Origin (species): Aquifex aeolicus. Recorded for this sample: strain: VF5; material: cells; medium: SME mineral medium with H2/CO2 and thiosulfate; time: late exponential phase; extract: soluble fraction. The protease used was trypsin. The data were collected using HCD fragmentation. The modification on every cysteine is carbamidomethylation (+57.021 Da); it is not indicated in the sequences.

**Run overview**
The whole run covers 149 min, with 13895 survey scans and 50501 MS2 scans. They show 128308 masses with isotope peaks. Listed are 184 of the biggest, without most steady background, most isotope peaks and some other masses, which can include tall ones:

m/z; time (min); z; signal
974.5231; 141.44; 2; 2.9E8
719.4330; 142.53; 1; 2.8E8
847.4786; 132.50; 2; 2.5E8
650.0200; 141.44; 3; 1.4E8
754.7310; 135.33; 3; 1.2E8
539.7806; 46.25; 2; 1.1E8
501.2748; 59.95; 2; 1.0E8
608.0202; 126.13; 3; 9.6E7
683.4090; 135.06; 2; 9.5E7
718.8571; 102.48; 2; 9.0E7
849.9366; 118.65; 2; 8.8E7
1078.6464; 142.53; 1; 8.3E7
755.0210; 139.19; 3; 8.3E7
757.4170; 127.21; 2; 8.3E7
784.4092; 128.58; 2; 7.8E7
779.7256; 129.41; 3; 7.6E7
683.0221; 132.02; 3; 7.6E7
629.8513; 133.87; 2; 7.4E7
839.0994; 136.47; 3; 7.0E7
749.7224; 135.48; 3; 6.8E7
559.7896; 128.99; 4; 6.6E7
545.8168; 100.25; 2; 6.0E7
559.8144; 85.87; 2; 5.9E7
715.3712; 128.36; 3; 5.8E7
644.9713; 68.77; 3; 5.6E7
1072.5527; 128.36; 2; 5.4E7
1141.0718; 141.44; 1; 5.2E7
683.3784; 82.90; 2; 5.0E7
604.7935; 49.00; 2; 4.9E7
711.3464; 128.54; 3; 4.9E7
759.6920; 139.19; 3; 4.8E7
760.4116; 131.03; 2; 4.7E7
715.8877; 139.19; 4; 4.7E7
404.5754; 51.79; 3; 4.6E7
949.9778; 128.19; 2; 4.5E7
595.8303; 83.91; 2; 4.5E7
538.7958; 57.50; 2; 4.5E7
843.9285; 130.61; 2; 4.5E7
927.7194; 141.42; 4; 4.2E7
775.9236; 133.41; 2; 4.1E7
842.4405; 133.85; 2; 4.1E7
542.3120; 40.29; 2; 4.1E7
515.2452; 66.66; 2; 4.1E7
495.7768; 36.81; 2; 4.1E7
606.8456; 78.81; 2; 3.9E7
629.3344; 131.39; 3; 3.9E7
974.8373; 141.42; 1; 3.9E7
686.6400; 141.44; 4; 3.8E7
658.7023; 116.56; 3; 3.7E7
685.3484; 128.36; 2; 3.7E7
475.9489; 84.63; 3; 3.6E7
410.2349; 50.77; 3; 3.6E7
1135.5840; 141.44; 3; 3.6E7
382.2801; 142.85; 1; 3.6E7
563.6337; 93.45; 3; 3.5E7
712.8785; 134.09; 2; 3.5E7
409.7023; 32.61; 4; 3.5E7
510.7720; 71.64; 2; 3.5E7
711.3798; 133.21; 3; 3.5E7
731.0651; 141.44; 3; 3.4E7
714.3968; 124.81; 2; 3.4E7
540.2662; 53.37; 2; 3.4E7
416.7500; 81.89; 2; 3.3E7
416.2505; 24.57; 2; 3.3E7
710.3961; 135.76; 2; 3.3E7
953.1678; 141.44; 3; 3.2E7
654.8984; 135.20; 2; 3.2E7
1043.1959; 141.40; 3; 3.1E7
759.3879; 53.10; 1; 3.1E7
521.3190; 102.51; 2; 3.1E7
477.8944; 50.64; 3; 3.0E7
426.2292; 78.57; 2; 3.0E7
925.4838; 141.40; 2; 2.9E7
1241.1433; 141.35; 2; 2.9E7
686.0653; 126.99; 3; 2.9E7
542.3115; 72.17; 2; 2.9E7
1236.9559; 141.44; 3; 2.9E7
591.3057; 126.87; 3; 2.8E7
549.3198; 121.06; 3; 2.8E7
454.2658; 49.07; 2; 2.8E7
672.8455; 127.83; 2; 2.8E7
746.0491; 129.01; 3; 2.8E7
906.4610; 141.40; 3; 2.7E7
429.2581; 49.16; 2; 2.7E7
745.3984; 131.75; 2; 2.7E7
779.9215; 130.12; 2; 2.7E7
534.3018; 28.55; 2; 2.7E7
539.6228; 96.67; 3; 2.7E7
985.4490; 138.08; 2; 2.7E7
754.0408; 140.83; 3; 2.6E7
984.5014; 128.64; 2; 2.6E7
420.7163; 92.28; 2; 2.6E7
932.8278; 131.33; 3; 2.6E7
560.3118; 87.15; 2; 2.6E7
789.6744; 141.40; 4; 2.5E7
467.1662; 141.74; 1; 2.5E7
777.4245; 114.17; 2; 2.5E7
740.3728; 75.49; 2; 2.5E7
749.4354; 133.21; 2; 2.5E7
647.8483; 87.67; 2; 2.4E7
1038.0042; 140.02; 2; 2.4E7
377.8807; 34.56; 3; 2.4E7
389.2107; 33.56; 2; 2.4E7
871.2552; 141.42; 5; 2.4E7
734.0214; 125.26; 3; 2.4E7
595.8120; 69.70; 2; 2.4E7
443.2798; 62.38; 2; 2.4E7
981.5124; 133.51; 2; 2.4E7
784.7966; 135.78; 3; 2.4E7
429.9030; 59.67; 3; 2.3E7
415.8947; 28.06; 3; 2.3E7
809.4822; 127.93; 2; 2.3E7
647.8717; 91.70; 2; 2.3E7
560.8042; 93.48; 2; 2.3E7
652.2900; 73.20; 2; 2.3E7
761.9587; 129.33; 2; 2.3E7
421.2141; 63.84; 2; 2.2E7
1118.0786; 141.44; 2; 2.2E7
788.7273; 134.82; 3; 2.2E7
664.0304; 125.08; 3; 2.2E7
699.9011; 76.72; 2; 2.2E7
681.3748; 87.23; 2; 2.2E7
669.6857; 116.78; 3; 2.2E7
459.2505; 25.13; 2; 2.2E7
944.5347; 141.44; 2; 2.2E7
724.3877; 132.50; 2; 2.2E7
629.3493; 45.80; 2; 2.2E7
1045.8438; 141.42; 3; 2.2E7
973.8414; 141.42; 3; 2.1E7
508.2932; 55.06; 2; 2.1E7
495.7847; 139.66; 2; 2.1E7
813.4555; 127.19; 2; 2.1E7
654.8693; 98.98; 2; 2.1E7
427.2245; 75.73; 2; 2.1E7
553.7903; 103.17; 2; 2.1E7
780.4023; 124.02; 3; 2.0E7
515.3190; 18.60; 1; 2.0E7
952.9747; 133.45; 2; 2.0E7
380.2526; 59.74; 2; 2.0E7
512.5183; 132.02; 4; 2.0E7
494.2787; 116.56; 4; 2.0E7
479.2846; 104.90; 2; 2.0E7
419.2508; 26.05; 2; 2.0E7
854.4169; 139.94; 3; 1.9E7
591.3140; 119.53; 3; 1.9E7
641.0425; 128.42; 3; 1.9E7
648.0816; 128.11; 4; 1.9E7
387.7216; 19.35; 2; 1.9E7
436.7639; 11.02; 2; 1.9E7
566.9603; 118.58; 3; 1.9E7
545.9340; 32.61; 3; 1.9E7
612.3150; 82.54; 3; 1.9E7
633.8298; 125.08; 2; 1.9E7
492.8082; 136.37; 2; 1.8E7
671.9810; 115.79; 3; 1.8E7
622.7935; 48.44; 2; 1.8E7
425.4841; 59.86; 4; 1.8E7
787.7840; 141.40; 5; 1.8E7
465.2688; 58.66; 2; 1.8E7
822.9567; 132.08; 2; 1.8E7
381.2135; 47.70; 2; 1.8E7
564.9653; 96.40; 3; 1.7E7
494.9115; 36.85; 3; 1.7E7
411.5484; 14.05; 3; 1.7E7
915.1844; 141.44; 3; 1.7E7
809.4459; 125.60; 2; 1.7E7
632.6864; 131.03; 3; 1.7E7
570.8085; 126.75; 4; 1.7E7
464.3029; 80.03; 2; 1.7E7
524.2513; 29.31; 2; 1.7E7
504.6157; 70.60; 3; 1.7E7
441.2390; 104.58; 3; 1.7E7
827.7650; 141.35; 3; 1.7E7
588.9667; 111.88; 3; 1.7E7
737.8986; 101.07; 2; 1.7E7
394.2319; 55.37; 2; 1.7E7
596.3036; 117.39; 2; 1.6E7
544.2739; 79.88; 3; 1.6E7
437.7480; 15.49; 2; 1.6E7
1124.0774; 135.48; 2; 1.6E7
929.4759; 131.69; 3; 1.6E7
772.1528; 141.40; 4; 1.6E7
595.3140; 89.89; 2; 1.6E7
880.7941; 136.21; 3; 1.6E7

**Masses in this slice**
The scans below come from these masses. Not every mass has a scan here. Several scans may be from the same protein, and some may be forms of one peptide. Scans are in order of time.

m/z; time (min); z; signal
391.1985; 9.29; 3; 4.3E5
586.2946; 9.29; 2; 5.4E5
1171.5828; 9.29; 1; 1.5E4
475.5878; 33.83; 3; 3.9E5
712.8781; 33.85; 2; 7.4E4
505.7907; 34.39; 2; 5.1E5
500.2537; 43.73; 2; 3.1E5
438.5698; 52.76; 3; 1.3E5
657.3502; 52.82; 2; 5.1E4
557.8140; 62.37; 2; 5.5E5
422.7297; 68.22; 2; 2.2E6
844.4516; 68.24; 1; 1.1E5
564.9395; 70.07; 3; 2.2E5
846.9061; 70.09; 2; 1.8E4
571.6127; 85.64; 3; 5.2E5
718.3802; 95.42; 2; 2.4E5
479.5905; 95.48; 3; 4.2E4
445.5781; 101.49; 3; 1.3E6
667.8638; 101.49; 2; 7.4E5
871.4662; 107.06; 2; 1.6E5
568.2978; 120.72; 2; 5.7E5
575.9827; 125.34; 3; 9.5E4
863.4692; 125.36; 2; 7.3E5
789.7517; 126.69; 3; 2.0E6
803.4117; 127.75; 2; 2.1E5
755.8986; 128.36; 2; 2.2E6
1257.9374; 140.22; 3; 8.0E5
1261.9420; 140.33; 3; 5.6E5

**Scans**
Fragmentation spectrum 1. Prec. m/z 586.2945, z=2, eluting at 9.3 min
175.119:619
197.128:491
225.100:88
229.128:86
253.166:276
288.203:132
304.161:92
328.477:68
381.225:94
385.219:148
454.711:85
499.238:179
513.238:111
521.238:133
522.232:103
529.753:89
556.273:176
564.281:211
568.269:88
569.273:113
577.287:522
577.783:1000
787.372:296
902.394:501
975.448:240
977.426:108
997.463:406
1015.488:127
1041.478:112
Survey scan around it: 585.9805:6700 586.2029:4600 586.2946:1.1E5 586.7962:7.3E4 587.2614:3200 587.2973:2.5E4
Leading candidate: IRDTASSHER (99%)
Fragment ions: 175.119 y_1 | 225.100 int SH | 253.166 b_2-NH3 | 304.161 y_2 | 385.219 b_3 | 499.238 b_9(2+) | 521.238 y_9-NH3(2+) | 529.753 y_9(2+) | 577.287 precursor-H2O(2+) | 577.783 precursor-NH3(2+) | 787.372 y_7 | 902.394 y_8 | 997.463 b_9 | 1041.478 y_9-NH3

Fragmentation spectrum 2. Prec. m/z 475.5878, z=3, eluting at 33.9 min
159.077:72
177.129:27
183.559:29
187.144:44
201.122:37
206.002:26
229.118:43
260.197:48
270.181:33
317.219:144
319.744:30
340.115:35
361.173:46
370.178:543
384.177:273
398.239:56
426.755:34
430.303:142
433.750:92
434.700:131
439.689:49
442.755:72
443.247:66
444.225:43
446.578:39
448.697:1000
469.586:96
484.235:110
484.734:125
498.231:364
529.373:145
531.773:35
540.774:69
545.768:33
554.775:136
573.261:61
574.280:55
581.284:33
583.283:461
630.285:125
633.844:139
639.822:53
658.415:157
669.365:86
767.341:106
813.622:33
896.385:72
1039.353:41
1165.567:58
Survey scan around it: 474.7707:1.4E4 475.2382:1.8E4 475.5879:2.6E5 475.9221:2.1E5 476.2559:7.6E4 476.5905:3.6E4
Leading candidate: SAEREGHEVIGIK (99%)
Fragment ions: 159.077 b_2 | 201.122 int EV-CO | 229.118 int EV | 260.197 y_2 | 270.181 int VIG | 317.219 y_3 | 384.177 b_7(2+) | 398.239 y_7(2+) | 426.755 y_8(2+) | 430.303 y_4 | 439.689 b_8-H2O(2+) | 444.225 b_4 | 446.578 y_12(3+) | 448.697 b_8(2+) | 469.586 precursor-H2O(3+) | 498.231 b_9(2+) | 529.373 y_5 | 545.768 b_10-H2O(2+) | 554.775 b_10(2+) | 573.261 b_5 | 574.280 b_11-H2O(2+) | 583.283 b_11(2+) | 630.285 b_6 | 633.844 y_11(2+) | 639.822 b_12(2+) | 658.415 y_6 | 669.365 y_12(2+) | 767.341 b_7 | 896.385 b_8 | 1165.567 b_11

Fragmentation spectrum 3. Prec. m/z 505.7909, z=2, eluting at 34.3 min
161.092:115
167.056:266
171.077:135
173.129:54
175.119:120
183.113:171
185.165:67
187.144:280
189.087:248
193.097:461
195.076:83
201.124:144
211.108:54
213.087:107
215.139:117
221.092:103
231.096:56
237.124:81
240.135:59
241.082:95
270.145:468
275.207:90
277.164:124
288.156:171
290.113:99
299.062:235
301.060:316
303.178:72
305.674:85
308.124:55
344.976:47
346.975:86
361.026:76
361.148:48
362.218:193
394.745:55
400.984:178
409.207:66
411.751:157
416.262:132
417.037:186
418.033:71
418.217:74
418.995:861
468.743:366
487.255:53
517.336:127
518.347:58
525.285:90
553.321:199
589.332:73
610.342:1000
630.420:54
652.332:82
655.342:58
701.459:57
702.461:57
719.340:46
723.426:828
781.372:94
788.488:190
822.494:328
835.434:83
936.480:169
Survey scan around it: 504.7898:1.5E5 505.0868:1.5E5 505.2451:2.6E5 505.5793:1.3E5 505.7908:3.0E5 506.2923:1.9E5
Leading candidate: STVLGHIQR (99%)
Fragment ions: 161.092 a_2 | 171.077 b_2-H2O | 173.129 int TV-CO | 175.119 y_1 | 183.113 int TV-H2O | 189.087 b_2 | 201.124 int TV | 270.145 b_3-H2O | 277.164 y_4(2+) | 288.156 b_3 | 303.178 y_2 | 305.674 y_5(2+) | 362.218 y_6(2+) | 411.751 y_7(2+) | 416.262 y_3 | 553.321 y_4 | 610.342 y_5 | 723.426 y_6 | 822.494 y_7

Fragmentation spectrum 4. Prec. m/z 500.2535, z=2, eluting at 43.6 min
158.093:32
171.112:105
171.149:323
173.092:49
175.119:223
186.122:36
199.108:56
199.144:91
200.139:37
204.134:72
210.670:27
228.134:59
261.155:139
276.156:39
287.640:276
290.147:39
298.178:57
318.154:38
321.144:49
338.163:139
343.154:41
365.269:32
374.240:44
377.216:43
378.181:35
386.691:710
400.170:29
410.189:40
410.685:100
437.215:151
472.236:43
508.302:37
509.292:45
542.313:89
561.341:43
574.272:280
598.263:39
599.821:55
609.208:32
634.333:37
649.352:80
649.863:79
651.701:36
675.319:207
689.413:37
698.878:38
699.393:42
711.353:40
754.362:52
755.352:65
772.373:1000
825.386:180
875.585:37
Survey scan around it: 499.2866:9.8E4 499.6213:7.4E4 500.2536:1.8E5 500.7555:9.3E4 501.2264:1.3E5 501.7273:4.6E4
Leading candidate: GGIPTHFDR (99%)
Fragment ions: 158.093 y_1-NH3 | 171.112 int GI | 175.119 y_1 | 199.108 int PT | 200.139 a_3 | 228.134 b_3 | 287.640 y_4(2+) | 290.147 y_2 | 338.163 y_5(2+) | 378.181 y_6-NH3(2+) | 386.691 y_6(2+) | 437.215 y_3 | 574.272 y_4 | 598.263 int PTHFD | 675.319 y_5 | 754.362 y_6-H2O | 755.352 y_6-NH3 | 772.373 y_6 | 825.386 b_8

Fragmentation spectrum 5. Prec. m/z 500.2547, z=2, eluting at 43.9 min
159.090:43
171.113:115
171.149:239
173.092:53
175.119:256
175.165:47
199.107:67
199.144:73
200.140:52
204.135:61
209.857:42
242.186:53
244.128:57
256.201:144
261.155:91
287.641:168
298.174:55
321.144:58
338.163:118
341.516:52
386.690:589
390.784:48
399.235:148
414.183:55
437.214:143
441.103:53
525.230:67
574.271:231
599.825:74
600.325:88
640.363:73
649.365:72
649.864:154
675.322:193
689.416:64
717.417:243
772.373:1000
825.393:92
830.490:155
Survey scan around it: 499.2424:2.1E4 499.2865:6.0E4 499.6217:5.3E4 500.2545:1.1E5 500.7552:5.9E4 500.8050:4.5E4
The same precursor as scan 4 and at about the same time. Shared peaks include that scan's y_1, y_3, y_4, y_4(2+), y_5, y_5(2+), y_6 and y_6(2+).
Leading candidate: GGIPTHFDR (99%)
Fragment ions: 171.113 int GI | 175.119 y_1 | 199.107 int PT | 200.140 a_3 | 287.641 y_4(2+) | 338.163 y_5(2+) | 386.690 y_6(2+) | 437.214 y_3 | 574.271 y_4 | 675.322 y_5 | 772.373 y_6 | 825.393 b_8

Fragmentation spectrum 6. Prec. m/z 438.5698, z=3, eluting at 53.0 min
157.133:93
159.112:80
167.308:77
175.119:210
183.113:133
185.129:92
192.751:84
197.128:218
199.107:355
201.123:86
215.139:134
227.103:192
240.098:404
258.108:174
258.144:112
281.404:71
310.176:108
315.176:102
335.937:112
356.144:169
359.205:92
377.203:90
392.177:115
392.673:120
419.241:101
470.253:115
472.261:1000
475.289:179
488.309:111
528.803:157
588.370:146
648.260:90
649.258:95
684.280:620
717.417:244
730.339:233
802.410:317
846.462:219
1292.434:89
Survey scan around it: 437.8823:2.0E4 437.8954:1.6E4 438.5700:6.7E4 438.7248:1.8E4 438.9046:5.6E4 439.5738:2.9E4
Leading candidate: EQIPEEIEKAK (99%)
Fragment ions: 201.123 y_2-NH3 | 240.098 b_2-H2O | 258.108 b_2 | 315.176 y_8(3+) | 356.144 int PEE | 359.205 y_6(2+) | 472.261 y_8(2+) | 475.289 y_4 | 528.803 y_9(2+) | 588.370 y_5 | 717.417 y_6 | 846.462 y_7

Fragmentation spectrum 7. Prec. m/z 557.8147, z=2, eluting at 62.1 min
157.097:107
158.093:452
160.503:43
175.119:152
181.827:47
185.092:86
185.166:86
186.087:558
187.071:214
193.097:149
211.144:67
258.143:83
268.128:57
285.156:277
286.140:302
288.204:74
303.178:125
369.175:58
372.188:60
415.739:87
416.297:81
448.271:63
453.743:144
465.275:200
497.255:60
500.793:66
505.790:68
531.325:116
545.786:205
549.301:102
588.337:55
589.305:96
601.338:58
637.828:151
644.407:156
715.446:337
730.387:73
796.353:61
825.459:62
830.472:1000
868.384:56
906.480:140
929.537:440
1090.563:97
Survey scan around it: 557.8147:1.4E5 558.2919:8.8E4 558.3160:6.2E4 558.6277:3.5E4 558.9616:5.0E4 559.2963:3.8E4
Leading candidate: NAVDAIDKIR (99%)
Fragment ions: 158.093 a_2 | 175.119 y_1 | 186.087 b_2 | 187.071 int DA | 268.128 b_3-NH3 | 285.156 b_3 | 286.140 int AVD | 288.204 y_2 | 415.739 y_7(2+) | 416.297 y_3 | 465.275 y_8(2+) | 500.793 y_9(2+) | 531.325 y_4 | 549.301 precursor-NH3(2+) | 644.407 y_5 | 715.446 y_6 | 830.472 y_7 | 929.537 y_8

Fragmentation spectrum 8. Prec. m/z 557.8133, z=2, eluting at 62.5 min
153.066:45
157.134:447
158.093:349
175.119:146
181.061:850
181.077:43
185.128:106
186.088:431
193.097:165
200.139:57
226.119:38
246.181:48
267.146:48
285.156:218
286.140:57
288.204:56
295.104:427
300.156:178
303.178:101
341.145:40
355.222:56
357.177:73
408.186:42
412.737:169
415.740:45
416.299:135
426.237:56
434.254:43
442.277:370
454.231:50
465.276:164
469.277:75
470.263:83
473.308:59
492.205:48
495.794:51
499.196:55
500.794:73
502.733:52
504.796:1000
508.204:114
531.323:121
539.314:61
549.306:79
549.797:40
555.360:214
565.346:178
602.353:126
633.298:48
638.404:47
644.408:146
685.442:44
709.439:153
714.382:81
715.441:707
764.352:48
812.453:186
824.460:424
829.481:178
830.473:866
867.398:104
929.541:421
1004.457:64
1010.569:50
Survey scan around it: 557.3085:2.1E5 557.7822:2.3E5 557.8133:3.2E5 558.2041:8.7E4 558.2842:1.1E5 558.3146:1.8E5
Same precursor as scan 7 and at about the same time. Shared peaks include scan 7's y_4, y_5, y_6, y_7, y_7(2+), y_8, y_8(2+) and y_9(2+).
Leading candidate: NAVDAIDKIR (99%)
Fragment ions: 158.093 a_2 | 175.119 y_1 | 186.088 b_2 | 267.146 b_3-H2O | 285.156 b_3 | 286.140 int AVD | 288.204 y_2 | 300.156 int DAI | 357.177 int AVDA | 415.740 y_7(2+) | 416.299 y_3 | 465.276 y_8(2+) | 500.794 y_9(2+) | 531.323 y_4 | 549.306 precursor-NH3(2+) | 644.408 y_5 | 715.441 y_6 | 830.473 y_7 | 929.541 y_8

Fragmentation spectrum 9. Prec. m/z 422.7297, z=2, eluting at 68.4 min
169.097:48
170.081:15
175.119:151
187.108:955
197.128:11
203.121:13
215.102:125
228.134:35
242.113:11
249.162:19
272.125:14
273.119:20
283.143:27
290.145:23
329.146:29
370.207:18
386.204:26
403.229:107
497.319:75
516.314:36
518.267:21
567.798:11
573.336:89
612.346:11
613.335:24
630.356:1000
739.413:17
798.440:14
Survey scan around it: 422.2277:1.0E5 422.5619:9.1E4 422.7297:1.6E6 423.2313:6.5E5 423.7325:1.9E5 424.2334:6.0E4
Leading candidate: DVGGILDR (99%)
Fragment ions: 175.119 y_1 | 187.108 a_2 | 215.102 b_2 | 228.134 int GGI | 272.125 b_3 | 273.119 y_2-NH3 | 290.145 y_2 | 329.146 b_4 | 386.204 y_3-NH3 | 403.229 y_3 | 516.314 y_4 | 573.336 y_5 | 612.346 y_6-H2O | 613.335 y_6-NH3 | 630.356 y_6

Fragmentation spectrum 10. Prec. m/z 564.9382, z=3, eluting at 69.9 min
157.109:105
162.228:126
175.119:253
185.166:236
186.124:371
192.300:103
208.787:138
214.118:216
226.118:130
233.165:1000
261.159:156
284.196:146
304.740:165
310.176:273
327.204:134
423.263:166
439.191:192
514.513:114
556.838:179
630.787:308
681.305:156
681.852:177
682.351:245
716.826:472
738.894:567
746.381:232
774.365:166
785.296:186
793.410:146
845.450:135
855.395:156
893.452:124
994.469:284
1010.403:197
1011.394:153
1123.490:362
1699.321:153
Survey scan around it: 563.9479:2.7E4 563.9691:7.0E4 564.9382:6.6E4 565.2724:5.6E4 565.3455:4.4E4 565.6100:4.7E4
Leading candidate: FIATHECDAPQIYK (95%)
Fragment ions: 233.165 a_2 | 261.159 b_2 | 310.176 y_2 | 423.263 y_3 | 439.191 int ATHE | 630.787 y_10(2+) | 681.305 y_11(2+) | 716.826 y_12(2+) | 994.469 y_8 | 1123.490 y_9

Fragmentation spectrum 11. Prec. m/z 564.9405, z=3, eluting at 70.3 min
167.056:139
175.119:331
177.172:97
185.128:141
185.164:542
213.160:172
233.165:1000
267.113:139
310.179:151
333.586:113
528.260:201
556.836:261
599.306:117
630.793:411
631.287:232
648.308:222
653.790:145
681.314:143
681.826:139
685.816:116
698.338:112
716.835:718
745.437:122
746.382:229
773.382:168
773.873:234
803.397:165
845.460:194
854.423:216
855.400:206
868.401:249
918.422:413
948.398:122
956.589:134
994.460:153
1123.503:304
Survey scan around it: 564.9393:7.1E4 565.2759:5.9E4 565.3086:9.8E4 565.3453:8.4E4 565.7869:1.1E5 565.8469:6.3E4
Same precursor as scan 10 and at about the same time. Shared peaks include scan 10's y_2, y_8, y_9, y_10(2+), y_11(2+) and y_12(2+).
Leading candidate: FIATHECDAPQIYK (98%)
Fragment ions: 233.165 a_2 | 310.179 y_2 | 630.793 y_10(2+) | 681.314 y_11(2+) | 716.835 y_12(2+) | 773.382 y_13(2+) | 994.460 y_8 | 1123.503 y_9

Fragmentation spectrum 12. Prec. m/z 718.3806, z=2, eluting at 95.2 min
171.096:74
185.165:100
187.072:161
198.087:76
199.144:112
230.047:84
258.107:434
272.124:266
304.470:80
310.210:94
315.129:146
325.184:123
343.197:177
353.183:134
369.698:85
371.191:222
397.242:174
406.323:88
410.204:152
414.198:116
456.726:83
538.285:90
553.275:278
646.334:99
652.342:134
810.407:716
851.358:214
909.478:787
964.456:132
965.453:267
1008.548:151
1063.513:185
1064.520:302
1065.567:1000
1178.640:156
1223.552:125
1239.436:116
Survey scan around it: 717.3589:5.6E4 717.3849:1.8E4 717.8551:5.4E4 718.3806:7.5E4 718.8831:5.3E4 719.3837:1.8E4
Leading candidate: EGAIGVVSAVGTGYR (99%)
Fragment ions: 187.072 b_2 | 199.144 int VV | 258.107 b_3 | 343.197 a_4 | 353.183 b_4-H2O | 371.191 b_4 | 410.204 b_5-H2O | 553.275 y_5 | 652.342 y_6 | 810.407 y_8 | 909.478 y_9 | 1008.548 y_10 | 1065.567 y_11 | 1178.640 y_12

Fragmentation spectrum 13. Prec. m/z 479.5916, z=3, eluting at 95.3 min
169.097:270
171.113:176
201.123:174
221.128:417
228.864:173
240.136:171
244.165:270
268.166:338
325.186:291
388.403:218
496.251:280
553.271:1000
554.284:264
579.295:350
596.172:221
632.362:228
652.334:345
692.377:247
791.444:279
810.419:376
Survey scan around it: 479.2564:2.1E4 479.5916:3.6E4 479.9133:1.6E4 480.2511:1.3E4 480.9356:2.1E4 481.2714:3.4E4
Leading candidate: EGAIGVVSAVGTGYR as its M+1 isotope (90%)
Fragment ions: 496.251 y_4 | 553.271 y_5 | 652.334 y_6 | 810.419 y_8

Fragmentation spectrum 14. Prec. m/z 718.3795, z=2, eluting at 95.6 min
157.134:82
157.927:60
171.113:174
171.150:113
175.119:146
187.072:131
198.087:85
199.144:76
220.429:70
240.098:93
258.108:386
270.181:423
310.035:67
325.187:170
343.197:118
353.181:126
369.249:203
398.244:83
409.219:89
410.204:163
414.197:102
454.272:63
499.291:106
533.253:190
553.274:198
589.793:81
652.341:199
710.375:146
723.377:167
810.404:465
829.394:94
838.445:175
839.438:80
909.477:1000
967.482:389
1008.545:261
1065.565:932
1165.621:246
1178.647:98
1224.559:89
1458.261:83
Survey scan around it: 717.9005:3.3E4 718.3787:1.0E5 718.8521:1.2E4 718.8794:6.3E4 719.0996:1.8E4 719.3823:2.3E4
Same precursor as scan 12 and at about the same time. Shared peaks include that scan's b_3, y_5, y_6, y_8, y_9, y_10, y_11 and y_12.
Leading candidate: EGAIGVVSAVGTGYR (99%)
Fragment ions: 171.150 int VV-CO | 175.119 y_1 | 187.072 b_2 | 199.144 int VV | 240.098 b_3-H2O | 258.108 b_3 | 343.197 int GVVS | 353.181 b_4-H2O | 410.204 b_5-H2O | 553.274 y_5 | 652.341 y_6 | 723.377 y_7 | 810.404 y_8 | 909.477 y_9 | 1008.545 y_10 | 1065.565 y_11 | 1178.647 y_12
Probable second peptide in the scan: GIVVVEQSTIAYR/2 at m/z 717.90, with 171.113 b_2 | 270.181 b_3 | 369.249 b_4 | 409.219 y_3 | 838.445 y_7 | 967.482 y_8 | 1165.621 y_10

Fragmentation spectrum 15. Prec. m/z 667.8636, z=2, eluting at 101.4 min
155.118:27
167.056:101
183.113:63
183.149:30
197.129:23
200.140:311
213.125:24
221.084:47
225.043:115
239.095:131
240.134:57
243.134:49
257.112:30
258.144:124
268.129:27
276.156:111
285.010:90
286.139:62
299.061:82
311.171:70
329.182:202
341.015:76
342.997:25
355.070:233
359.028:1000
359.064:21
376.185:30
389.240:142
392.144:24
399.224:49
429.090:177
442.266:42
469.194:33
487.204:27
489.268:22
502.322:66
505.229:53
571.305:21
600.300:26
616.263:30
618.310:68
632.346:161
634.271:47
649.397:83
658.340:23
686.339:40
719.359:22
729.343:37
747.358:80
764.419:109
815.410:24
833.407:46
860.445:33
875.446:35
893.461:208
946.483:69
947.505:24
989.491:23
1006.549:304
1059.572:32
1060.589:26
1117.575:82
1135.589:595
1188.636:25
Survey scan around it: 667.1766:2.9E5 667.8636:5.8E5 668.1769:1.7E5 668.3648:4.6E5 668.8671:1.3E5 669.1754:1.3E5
Leading candidate: AKELEDFLLEK (99%)
Fragment ions: 183.113 b_2-NH3 | 200.140 b_2 | 243.134 int EL | 258.144 y_2-H2O | 276.156 y_2 | 311.171 b_3-H2O | 329.182 b_3 | 376.185 int DFL | 389.240 y_3 | 392.144 int EDF | 442.266 b_4 | 487.204 int ELED | 489.268 int DFLL | 502.322 y_4 | 505.229 int LEDF | 571.305 b_5 | 632.346 y_10(2+) | 649.397 y_5 | 658.340 a_6 | 686.339 b_6 | 764.419 y_6 | 833.407 b_7 | 875.446 y_7-H2O | 893.461 y_7 | 946.483 b_8 | 1006.549 y_8 | 1059.572 b_9 | 1117.575 y_9-H2O | 1135.589 y_9

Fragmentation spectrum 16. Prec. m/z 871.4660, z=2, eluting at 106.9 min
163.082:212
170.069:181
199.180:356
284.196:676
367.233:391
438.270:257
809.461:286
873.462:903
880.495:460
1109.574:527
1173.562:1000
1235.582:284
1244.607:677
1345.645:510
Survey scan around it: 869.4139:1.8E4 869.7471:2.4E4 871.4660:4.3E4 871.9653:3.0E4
Leading candidate: IGILTAGGDAPGM(ox)NAVIR (90%)
Fragment ions: 284.196 b_3 | 809.461 y_8-CH4SO | 873.462 y_8 | 880.495 y_9-CH4SO | 1109.574 y_12-CH4SO | 1173.562 y_12 | 1244.607 y_13 | 1345.645 y_14

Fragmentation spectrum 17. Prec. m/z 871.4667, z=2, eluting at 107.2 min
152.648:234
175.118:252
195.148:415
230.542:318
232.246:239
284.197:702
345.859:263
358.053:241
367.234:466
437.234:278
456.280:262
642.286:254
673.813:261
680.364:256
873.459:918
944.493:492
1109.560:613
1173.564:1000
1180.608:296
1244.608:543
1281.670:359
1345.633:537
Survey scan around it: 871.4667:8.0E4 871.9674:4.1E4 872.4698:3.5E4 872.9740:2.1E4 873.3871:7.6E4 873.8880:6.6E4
Same precursor as scan 16 and at about the same time. Shared peaks include scan 16's b_3, y_8, y_12, y_13 and y_14.
Leading candidate: IGILTAGGDAPGM(ox)NAVIR (90%)
Fragment ions: 175.118 y_1 | 284.197 b_3 | 873.459 y_8 | 944.493 y_9 | 1109.560 y_12-CH4SO | 1173.564 y_12 | 1180.608 y_13-CH4SO | 1244.608 y_13 | 1345.633 y_14

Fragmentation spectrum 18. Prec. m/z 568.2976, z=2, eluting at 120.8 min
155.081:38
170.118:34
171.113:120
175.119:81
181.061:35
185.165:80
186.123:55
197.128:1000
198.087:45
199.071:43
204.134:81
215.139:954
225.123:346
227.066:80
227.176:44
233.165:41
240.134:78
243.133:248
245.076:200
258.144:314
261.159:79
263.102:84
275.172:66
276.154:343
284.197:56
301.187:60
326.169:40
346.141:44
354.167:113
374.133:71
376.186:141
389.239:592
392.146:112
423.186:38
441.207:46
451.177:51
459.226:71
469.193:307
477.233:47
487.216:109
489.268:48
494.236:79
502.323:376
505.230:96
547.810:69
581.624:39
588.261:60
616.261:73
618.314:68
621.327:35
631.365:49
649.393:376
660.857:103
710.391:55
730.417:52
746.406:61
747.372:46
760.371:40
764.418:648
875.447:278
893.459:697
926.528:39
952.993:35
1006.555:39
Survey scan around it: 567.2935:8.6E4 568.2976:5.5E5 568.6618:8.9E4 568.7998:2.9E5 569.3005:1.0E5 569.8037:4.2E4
Against scan 15, this peptide measures about 199.13 Da lighter. Recurring here: that scan's y_2, y_3, y_4, y_5, y_6 and y_7. Moved by the same mass: scan 15's b_4 to 243.133 (b_2 here).
Leading candidate: ELEDFLLEK (99%)
Fragment ions: 215.139 a_2 | 225.123 b_2-H2O | 227.066 int ED-H2O | 227.176 int LL | 233.165 int FL-CO | 243.133 b_2 | 245.076 int ED | 258.144 y_2-H2O | 261.159 int FL | 263.102 int DF | 276.154 y_2 | 354.167 b_3-H2O | 374.133 int EDF-H2O | 376.186 int DFL | 389.239 y_3 | 392.146 int EDF | 469.193 b_4-H2O | 489.268 int DFLL | 502.323 y_4 | 505.230 int LEDF | 616.261 b_5-H2O | 649.393 y_5 | 746.406 y_6-H2O | 764.418 y_6 | 875.447 y_7-H2O | 893.459 y_7

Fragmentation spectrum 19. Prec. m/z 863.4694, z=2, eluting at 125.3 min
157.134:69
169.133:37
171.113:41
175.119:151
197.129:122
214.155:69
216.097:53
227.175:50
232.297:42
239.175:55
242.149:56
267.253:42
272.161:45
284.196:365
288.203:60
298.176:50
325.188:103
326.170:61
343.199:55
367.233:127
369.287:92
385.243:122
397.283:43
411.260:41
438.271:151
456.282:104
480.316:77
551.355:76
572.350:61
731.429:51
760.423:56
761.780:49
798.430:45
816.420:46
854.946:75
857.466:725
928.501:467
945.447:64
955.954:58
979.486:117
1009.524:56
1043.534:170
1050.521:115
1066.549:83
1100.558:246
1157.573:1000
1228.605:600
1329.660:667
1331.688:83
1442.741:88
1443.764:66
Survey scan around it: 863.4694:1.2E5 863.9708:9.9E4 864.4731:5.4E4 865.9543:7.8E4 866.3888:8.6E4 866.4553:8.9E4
Relative to scan 16, the neutral mass is about 15.99 Da lighter. The peaks in common include scan 16's b_3. Shifted by that mass: that scan's y_8 to 857.466, y_12 to 1157.573, y_13 to 1228.605, y_14 to 1329.660.
Leading candidate: IGILTAGGDAPGMNAVIR (99%)
Fragment ions: 171.113 b_2 | 175.119 y_1 | 227.175 int IL | 284.196 b_3 | 288.203 y_2 | 343.199 int LTAG | 369.287 a_4 | 385.243 int GILT | 397.283 b_4 | 480.316 b_5-H2O | 551.355 b_6-H2O | 572.350 y_5 | 760.423 y_7 | 798.430 b_9 | 854.946 precursor-NH3(2+) | 857.466 y_8 | 928.501 y_9 | 1043.534 y_10 | 1100.558 y_11 | 1157.573 y_12 | 1228.605 y_13 | 1329.660 y_14 | 1442.741 y_15

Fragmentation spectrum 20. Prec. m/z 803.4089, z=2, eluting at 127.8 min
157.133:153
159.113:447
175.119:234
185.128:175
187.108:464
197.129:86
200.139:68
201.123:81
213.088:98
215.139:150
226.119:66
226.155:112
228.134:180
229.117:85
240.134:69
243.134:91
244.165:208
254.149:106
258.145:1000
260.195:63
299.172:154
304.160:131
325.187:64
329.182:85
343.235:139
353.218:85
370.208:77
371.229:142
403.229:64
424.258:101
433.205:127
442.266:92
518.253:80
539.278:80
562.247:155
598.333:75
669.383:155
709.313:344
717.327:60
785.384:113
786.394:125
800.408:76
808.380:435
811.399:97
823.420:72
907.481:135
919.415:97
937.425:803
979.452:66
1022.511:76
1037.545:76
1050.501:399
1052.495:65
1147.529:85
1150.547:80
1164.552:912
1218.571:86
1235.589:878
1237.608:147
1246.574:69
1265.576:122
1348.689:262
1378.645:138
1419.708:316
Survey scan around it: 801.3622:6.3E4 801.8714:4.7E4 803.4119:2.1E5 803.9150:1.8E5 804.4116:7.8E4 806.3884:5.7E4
Leading candidate: none found

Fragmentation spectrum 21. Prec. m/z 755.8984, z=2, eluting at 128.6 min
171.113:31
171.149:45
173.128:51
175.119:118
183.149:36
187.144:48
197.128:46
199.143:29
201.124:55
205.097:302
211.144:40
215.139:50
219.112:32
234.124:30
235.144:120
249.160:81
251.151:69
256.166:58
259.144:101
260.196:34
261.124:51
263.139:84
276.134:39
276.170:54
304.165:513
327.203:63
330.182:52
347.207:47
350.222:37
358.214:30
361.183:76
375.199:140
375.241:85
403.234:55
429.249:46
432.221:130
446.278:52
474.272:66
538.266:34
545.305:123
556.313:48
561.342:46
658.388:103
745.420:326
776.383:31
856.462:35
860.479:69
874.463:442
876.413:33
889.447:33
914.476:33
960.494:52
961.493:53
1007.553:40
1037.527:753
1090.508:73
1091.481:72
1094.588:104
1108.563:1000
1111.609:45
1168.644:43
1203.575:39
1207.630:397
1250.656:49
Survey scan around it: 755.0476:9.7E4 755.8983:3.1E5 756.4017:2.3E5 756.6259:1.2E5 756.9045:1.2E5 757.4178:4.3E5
Leading candidate: FGVVAYESLIAGER (99%)
Fragment ions: 171.113 int VA | 171.149 int VV-CO | 173.128 int SL-CO | 175.119 y_1 | 199.143 int VV | 201.124 int SL | 205.097 b_2 | 256.166 int GVV | 276.170 a_3 | 304.165 b_3 | 327.203 int GVVA | 361.183 y_3 | 375.241 a_4 | 403.234 b_4 | 432.221 y_4 | 446.278 a_5 | 474.272 b_5 | 545.305 y_5 | 658.388 y_6 | 745.420 y_7 | 874.463 y_8 | 1037.527 y_9 | 1108.563 y_10 | 1207.630 b_12

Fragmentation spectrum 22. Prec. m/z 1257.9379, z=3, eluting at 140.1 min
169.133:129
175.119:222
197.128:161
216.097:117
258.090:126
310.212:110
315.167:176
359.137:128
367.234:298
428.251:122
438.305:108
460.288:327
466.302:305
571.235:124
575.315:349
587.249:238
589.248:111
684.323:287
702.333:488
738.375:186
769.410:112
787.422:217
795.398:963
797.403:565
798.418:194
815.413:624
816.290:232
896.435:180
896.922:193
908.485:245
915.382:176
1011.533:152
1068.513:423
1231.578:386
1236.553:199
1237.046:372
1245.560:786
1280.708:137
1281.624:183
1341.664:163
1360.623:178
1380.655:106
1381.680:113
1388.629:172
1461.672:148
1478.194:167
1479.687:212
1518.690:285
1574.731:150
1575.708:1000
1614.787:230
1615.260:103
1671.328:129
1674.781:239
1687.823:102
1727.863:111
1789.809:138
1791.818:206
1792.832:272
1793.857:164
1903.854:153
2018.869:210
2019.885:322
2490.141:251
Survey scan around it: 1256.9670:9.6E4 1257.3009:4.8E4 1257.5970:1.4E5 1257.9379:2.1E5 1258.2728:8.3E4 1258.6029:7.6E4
Leading candidate: LTAEETGIPVIGVPCTIDNDVGGTEYCIGYDTALR as its M+2 isotope (99%)
Fragment ions: 175.119 y_1 | 197.128 b_2-H2O | 216.097 int GGT | 258.090 int PC | 310.212 int IPV | 315.167 int VGGT | 359.137 int PCT | 367.234 int GIPV | 460.288 y_4 | 466.302 int PVIGV | 575.315 y_5 | 587.249 int PCTID | 684.323 b_7-H2O | 702.333 b_7 | 738.375 y_6 | 787.422 a_8 | 795.398 y_7 | 797.403 b_8-H2O | 815.413 b_8 | 908.485 y_8 | 1011.533 b_10 | 1068.513 y_9 | 1231.578 y_10 | 1236.553 y_22-H2O(2+) | 1237.046 y_22-NH3(2+) | 1245.560 y_22(2+) | 1280.708 b_13 | 1360.623 y_11 | 1461.672 y_12 | 1478.194 y_27(2+) | 1518.690 y_13 | 1575.708 y_14 | 1674.781 y_15 | 1789.809 y_16 | 1903.854 y_17 | 2018.869 y_18 | 2019.885 y_18 13C

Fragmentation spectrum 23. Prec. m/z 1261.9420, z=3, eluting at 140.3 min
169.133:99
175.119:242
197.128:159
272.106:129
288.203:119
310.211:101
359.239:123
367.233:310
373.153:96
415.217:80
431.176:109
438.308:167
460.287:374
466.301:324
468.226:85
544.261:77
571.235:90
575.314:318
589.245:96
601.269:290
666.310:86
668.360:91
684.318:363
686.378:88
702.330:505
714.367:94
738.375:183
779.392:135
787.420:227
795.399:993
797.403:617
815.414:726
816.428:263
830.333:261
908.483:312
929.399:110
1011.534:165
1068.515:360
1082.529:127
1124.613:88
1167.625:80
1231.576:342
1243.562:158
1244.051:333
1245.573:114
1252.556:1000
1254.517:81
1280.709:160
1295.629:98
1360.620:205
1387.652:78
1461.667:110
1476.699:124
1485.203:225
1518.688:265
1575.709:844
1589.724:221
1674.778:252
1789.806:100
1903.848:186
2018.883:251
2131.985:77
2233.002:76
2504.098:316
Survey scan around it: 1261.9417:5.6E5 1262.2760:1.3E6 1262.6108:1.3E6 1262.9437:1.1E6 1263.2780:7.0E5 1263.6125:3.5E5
Leading candidate: none found

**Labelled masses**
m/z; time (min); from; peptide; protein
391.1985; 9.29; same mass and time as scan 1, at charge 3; IRDTASSHER; pfkA
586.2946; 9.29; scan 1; IRDTASSHER; pfkA
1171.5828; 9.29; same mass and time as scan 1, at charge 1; IRDTASSHER; pfkA
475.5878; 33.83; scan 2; SAEREGHEVIGIK; pfkA
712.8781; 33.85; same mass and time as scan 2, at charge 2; SAEREGHEVIGIK; pfkA
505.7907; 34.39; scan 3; STVLGHIQR; pfkA
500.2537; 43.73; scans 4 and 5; GGIPTHFDR; pfkA
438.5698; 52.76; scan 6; EQIPEEIEKAK; pfkA
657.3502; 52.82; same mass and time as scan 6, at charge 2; EQIPEEIEKAK; pfkA
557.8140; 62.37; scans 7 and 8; NAVDAIDKIR; pfkA
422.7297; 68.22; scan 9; DVGGILDR; pfkA
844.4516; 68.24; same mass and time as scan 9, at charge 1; DVGGILDR; pfkA
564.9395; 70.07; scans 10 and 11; FIATHECDAPQIYK; Nitronate monooxygenase (A0A9D0YQA5)
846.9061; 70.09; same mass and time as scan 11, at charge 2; FIATHECDAPQIYK; Nitronate monooxygenase (A0A9D0YQA5)
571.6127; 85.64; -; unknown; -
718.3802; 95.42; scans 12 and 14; EGAIGVVSAVGTGYR; Nitronate monooxygenase (A0A9D0YQA5)
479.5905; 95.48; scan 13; EGAIGVVSAVGTGYR as its M+1 isotope; Nitronate monooxygenase (A0A9D0YQA5)
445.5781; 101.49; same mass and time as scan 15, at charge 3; AKELEDFLLEK; pfkA
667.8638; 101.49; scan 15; AKELEDFLLEK; pfkA
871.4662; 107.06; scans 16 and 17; IGILTAGGDAPGM(ox)NAVIR; pfkA
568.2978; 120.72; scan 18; ELEDFLLEK; pfkA
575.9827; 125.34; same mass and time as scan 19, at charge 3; IGILTAGGDAPGMNAVIR; pfkA
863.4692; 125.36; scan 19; IGILTAGGDAPGMNAVIR; pfkA
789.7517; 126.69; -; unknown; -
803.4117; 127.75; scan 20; unknown; -
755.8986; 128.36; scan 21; FGVVAYESLIAGER; pfkA
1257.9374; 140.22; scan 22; LTAEETGIPVIGVPCTIDNDVGGTEYCIGYDTALR as its M+2 isotope; pfkA
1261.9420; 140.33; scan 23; unknown; -

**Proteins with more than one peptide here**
- Scans 1, 2, 3, 4, 5, 6, 7, 8, 9, 15, 16, 17, 18, 19, 21 and 22: 12 peptides of ATP-dependent 6-phosphofructokinase (pfkA, O67605). These scans cover residues 3-20, 25-37, 55-62, 110-162, 199-209, 227-237, 247-264 and 270-283 of its 321 residues.
- Scans 10, 11, 12, 13 and 14: 2 peptides of Nitronate monooxygenase (EYH37_05565, A0A9D0YQA5). These scans cover residues 38-52 and 244-257 of its 366 residues.